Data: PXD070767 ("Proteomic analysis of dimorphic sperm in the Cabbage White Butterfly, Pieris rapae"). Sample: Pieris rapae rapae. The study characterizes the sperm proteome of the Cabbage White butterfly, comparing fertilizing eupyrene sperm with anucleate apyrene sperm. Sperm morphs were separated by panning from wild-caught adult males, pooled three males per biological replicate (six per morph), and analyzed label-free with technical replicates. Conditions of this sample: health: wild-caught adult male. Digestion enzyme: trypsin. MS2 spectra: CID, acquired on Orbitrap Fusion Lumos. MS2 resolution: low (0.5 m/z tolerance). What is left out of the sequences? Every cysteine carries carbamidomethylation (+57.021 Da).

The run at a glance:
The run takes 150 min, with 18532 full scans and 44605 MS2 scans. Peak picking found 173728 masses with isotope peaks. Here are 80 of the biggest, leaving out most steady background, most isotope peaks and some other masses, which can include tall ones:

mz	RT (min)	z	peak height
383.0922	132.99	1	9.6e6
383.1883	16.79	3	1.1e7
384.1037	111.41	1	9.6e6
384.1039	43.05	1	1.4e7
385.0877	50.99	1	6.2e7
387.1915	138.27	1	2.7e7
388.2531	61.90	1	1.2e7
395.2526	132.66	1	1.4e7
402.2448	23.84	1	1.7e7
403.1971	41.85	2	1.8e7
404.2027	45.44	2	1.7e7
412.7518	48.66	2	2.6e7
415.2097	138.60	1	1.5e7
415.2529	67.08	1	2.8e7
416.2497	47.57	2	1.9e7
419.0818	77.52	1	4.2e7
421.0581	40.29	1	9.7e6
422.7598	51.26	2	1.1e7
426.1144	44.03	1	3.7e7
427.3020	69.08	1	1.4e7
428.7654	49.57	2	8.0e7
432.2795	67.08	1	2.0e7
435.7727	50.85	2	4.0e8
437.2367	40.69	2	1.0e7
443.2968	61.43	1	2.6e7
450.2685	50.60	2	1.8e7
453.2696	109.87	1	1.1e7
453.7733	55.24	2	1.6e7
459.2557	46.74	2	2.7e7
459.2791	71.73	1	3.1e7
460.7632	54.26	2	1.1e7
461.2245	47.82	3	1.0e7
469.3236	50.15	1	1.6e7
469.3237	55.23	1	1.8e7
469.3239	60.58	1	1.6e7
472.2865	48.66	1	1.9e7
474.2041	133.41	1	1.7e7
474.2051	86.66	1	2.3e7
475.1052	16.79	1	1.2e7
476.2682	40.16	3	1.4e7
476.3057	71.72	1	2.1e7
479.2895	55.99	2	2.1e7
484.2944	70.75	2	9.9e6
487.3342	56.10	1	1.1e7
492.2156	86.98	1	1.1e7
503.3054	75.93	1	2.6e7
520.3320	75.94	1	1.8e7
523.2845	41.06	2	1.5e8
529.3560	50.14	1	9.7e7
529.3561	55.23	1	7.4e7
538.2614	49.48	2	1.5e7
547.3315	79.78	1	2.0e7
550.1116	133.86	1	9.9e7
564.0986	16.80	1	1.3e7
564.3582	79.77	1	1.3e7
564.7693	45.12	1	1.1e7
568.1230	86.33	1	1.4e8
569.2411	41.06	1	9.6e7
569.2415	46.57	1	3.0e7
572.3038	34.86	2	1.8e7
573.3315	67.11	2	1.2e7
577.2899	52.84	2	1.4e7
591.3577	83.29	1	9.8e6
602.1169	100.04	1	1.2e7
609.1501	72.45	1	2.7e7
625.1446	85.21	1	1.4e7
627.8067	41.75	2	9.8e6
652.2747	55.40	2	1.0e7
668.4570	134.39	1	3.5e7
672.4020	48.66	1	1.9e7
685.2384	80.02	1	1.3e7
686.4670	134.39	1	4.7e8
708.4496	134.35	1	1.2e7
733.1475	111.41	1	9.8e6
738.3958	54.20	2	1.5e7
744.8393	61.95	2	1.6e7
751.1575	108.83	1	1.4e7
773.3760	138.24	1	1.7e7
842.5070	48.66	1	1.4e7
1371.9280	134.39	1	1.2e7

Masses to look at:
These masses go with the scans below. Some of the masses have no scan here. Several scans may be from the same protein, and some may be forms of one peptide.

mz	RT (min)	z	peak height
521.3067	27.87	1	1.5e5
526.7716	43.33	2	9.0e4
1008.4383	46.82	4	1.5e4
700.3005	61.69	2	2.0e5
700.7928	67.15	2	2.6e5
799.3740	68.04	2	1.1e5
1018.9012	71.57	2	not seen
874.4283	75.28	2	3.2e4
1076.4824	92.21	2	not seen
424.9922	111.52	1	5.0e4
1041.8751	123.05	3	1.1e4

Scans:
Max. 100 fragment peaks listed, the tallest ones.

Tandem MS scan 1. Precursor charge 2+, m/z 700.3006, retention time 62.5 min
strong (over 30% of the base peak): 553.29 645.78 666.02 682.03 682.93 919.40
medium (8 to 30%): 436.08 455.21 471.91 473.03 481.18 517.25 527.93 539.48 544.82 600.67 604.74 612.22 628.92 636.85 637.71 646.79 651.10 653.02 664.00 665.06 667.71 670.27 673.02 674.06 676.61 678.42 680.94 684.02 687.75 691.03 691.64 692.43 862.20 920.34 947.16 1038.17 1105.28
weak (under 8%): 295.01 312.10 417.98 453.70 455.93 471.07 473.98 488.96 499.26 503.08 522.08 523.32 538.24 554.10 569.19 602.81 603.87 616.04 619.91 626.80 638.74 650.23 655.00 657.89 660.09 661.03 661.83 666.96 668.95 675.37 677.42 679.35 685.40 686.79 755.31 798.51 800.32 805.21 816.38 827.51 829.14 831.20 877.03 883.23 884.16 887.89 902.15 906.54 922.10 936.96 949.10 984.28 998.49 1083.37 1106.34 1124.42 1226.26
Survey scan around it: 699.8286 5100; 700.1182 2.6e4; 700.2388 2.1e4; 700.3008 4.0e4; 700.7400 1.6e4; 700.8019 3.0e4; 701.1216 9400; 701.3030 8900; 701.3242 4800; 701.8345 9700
Best candidate: FFWGGCQGNGNR
Confidence: 99%
Fragment matches: 295.01 (b2) | 481.18 (b3) | 499.26 (y5-H2O) | 517.25 (y5) | 538.24 (b4) | 553.29 (y10^2+) | 691.64 (parent-H2O^2+) | 755.31 (b6) | 805.21 (y7) | 862.20 (y8) | 883.23 (b7) | 919.40 (y9) | 920.34 (y9 M+1) | 1105.28 (y10) | 1106.34 (y10 M+1)

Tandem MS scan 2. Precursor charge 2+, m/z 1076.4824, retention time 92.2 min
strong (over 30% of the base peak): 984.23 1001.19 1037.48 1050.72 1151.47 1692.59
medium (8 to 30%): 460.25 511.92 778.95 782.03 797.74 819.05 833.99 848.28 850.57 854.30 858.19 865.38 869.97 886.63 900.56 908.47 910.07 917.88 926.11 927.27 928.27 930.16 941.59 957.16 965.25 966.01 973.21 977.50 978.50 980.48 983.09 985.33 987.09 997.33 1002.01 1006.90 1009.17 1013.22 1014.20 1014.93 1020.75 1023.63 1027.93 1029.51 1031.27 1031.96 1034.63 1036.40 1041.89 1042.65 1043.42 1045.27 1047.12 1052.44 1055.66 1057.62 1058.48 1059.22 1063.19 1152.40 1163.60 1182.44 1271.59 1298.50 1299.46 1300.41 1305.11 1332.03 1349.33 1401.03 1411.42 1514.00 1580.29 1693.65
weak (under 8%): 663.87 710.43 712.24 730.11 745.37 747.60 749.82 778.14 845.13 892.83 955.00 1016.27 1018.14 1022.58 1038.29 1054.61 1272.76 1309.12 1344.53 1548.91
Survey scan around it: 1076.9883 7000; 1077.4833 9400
Best candidate: TTYCEQAFPGFNYLPMGR
Confidence: 75%
Competing matches: other (confidence 25%)
Fragment matches: 460.25 (y4) | 854.30 (b7) | 973.21 (a8) | 984.23 (b8-NH3) | 985.33 (b8-NH3 M+1) | 997.33 (y8) | 1001.19 (b8) | 1002.01 (b8 M+1) | 1151.47 (y10) | 1152.40 (y10 M+1) | 1298.50 (y11) | 1692.59 (b14) | 1693.65 (b14 M+1)

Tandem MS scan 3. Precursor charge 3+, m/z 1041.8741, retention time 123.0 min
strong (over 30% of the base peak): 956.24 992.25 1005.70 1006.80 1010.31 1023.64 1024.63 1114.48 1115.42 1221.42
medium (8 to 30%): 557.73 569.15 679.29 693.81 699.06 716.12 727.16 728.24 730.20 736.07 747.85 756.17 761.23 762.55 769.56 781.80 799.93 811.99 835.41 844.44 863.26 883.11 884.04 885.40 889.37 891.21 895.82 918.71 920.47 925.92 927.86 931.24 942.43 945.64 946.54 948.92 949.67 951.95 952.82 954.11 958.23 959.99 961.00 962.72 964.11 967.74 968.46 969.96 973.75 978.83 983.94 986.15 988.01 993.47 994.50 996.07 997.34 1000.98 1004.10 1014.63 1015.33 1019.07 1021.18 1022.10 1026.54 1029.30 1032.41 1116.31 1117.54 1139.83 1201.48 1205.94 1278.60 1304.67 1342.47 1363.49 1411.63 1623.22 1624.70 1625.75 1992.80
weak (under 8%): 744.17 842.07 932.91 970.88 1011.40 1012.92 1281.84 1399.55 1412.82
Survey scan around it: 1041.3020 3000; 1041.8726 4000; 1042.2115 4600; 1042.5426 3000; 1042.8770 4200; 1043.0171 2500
Best candidate: GGDEPLPEGLFWLLVTGEVPTEAQVAAISK
Confidence: 45%
Competing matches: other (confidence 55%)
Fragment matches: 569.15 (b6) | 863.26 (b16^2+) | 956.24 (b18^2+) | 1005.70 (b19^2+) | 1114.48 (y11) | 1115.42 (y11 M+1) | 1278.60 (y24^2+) | 1399.55 (y14) | 1411.63 (b13) | 1412.82 (b13 M+1)

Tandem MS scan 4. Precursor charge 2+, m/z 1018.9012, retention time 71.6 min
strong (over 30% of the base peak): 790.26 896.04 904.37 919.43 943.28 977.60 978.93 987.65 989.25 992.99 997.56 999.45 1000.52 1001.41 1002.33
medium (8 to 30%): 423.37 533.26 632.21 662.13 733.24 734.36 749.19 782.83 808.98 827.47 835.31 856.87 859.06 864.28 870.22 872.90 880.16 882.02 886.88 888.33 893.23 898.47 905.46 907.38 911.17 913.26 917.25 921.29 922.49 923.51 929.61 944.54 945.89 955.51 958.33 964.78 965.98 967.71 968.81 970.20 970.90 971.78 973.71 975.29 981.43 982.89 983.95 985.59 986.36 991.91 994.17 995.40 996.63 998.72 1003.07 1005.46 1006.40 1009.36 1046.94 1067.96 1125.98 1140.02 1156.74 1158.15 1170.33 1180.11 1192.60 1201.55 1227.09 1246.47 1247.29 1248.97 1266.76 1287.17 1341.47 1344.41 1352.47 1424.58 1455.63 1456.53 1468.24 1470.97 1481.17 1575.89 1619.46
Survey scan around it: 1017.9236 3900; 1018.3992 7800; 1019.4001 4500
Best candidate: CLFCDCNFEGTVDENR at M+1
Confidence: 90%
Fragment matches: 533.26 (y4) | 632.21 (y5) | 733.24 (y6) | 790.26 (y7) | 919.43 (y8) | 970.20 (b7) | 1009.36 (parent-H2O^2+) | 1246.47 (b9) | 1247.29 (b9 M+1) | 1455.63 (y12)

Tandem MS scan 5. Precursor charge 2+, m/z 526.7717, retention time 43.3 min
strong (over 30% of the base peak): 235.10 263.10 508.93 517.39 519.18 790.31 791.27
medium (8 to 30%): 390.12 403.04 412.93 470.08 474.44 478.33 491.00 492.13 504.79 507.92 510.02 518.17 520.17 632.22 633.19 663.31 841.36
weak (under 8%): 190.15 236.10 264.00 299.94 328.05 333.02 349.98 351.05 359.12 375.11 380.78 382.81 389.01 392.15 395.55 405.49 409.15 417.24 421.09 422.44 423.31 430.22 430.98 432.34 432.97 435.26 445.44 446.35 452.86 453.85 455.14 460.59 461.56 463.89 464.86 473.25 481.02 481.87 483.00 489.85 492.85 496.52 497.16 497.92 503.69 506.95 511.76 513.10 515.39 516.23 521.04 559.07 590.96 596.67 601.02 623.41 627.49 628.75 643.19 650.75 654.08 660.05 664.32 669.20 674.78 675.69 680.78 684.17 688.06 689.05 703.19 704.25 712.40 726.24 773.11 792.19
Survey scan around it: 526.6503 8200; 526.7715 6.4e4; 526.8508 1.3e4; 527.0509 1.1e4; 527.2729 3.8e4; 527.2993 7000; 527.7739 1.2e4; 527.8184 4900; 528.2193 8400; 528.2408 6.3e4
Best candidate: YVSALEGASR
Confidence: 99%
Fragment matches: 235.10 (a2) | 263.10 (b2) | 390.12 (y4) | 403.04 (b4-H2O) | 421.09 (b4) | 516.23 (b5-H2O) | 517.39 (parent-H2O^2+) | 519.18 (y5) | 520.17 (y5 M+1) | 632.22 (y6) | 663.31 (b6) | 664.32 (b6 M+1) | 790.31 (y8)

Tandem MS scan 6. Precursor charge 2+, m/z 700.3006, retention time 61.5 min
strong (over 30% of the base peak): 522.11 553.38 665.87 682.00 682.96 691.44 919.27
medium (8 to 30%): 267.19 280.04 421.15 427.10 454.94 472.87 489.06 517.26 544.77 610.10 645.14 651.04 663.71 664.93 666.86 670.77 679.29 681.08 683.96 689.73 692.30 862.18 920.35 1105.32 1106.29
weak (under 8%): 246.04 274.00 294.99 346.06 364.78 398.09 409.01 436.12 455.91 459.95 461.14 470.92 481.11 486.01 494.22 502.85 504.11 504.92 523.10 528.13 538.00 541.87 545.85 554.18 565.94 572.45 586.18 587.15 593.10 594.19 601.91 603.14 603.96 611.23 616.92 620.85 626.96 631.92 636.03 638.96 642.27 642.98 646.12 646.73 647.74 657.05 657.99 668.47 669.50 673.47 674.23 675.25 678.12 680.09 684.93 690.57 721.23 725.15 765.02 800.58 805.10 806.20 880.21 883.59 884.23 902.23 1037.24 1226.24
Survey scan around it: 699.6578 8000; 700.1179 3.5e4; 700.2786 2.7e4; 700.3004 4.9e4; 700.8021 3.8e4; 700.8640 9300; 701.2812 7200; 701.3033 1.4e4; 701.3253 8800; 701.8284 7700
Same precursor as scan 1. The peaks in common include that scan's b2, b3, y5, y8, y9, y10 and y10^2+.
Best candidate: FFWGGCQGNGNR
Confidence: 99%
Fragment matches: 294.99 (b2) | 346.06 (y3) | 481.11 (b3) | 517.26 (y5) | 553.38 (y10^2+) | 645.14 (y6) | 691.44 (parent-H2O^2+) | 862.18 (y8) | 902.23 (y9-NH3) | 919.27 (y9) | 920.35 (y9 M+1) | 1037.24 (b9-NH3) | 1105.32 (y10)

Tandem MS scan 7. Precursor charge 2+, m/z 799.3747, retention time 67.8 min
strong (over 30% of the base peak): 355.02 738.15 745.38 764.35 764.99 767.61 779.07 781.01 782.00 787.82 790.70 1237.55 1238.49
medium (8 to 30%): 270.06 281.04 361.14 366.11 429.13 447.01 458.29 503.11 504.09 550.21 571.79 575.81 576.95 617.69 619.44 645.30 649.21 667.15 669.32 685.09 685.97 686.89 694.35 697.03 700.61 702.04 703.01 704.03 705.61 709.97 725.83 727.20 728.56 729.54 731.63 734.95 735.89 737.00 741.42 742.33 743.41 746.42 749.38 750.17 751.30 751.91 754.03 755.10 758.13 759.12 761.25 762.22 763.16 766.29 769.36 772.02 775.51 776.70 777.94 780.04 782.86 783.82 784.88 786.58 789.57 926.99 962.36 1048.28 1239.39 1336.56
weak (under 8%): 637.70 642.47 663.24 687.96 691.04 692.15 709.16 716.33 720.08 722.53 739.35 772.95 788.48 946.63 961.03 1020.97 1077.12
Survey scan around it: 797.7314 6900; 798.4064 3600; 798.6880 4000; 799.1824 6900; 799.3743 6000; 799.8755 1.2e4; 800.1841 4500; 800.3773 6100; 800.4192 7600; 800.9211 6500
Best candidate: not identified

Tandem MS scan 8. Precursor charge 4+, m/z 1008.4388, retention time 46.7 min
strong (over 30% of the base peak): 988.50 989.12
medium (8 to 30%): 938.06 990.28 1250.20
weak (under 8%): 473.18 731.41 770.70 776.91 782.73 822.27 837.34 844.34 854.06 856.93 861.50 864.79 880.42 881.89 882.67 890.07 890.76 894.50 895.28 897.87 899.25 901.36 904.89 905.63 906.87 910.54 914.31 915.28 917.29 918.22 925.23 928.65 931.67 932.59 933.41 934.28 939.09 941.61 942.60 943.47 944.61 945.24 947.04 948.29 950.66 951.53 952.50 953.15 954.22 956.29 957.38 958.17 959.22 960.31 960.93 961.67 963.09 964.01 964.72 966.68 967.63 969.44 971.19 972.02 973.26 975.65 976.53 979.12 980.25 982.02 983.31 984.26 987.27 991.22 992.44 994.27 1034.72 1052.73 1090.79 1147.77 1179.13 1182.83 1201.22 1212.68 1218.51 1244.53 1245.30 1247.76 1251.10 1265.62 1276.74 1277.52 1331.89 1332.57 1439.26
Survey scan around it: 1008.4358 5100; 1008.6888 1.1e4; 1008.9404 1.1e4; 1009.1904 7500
Best candidate: none found

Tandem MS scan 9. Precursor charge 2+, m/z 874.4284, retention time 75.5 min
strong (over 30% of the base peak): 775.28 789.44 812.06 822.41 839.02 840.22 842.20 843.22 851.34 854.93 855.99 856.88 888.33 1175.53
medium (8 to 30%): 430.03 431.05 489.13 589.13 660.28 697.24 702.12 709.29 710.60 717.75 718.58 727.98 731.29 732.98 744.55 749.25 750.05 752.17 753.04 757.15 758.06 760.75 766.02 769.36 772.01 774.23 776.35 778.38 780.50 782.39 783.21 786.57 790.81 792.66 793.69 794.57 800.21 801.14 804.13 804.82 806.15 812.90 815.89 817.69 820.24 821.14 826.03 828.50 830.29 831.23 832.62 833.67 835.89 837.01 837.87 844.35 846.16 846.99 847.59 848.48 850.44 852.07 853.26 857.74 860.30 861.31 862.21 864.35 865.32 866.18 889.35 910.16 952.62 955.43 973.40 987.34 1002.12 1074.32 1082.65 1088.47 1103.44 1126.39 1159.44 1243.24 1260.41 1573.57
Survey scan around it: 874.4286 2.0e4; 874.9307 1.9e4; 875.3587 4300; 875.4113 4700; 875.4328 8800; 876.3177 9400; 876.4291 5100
Best candidate: GLICETSVLDADEGIR
Confidence: 99%
Fragment matches: 589.13 (y5) | 660.28 (y6) | 732.98 (y13^2+) | 775.28 (y7) | 776.35 (y7 M+1) | 789.44 (y14^2+) | 860.30 (b8) | 861.31 (b8 M+1) | 888.33 (y8) | 889.35 (y8 M+1) | 955.43 (b9-H2O) | 973.40 (b9) | 987.34 (y9) | 1074.32 (y10) | 1088.47 (b10) | 1159.44 (b11) | 1175.53 (y11) | 1573.57 (b15)

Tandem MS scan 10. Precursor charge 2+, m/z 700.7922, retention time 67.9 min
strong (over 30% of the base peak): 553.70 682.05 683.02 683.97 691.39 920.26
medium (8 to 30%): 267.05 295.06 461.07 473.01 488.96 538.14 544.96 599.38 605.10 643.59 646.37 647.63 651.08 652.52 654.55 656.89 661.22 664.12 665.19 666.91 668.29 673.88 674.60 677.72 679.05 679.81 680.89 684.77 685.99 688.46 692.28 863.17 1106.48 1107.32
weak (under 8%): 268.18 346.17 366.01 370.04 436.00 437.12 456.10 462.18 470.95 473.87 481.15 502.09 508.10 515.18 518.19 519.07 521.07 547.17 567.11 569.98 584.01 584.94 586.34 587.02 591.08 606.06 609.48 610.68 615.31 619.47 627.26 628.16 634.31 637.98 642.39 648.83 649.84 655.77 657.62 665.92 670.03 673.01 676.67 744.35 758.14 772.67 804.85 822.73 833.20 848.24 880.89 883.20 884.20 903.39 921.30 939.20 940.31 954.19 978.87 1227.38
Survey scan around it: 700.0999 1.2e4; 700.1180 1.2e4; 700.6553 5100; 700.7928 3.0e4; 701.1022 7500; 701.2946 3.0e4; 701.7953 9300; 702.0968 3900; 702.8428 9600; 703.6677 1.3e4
Relative to scan 1, the neutral mass is about 0.98 Da heavier. The peaks in common include scan 1's b2, b3, b4, b7 and y10^2+.
Best candidate: FFWGGCQGN[Deamidated]GNR
Confidence: 95%
Fragment matches: 267.05 (a2) | 295.06 (b2) | 346.17 (y3) | 461.07 (y4) | 481.15 (b3) | 518.19 (y5) | 538.14 (b4) | 553.70 (y10^2+) | 646.37 (y6) | 691.39 (parent-H2O^2+) | 863.17 (y8) | 883.20 (b7) | 903.39 (y9-NH3) | 920.26 (y9) | 921.30 (y9 M+1) | 1106.48 (y10) | 1107.32 (y10 M+1)

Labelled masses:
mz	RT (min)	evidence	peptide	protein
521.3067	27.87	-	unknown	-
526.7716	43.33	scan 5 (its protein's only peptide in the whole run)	YVSALEGASR	MICOS complex subunit MIC60 (A0A9P0XFQ0) (rests on one peptide)
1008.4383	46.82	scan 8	unknown	-
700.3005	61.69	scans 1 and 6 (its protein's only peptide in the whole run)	FFWGGCQGNGNR	BPTI/Kunitz inhibitor domain-containing protein (A0A821L3W9) (rests on one peptide)
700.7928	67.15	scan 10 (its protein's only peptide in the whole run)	FFWGGCQGN[Deamidated]GNR	BPTI/Kunitz inhibitor domain-containing protein (A0A821L3W9) (rests on one peptide)
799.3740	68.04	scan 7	unknown	-
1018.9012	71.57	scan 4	CLFCDCNFEGTVDENR at M+1	Pacifastin domain-containing protein (A0A821SRM7)
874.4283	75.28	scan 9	GLICETSVLDADEGIR	Citrate synthase (A0A9P0TU20)
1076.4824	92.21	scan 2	TTYCEQAFPGFNYLPMGR (uncertain)	Pacifastin domain-containing protein (A0A821SRM7), if the peptide is right
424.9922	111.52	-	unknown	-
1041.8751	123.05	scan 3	GGDEPLPEGLFWLLVTGEVPTEAQVAAISK (only a guess)	Citrate synthase (A0A9P0TU20), if the peptide is right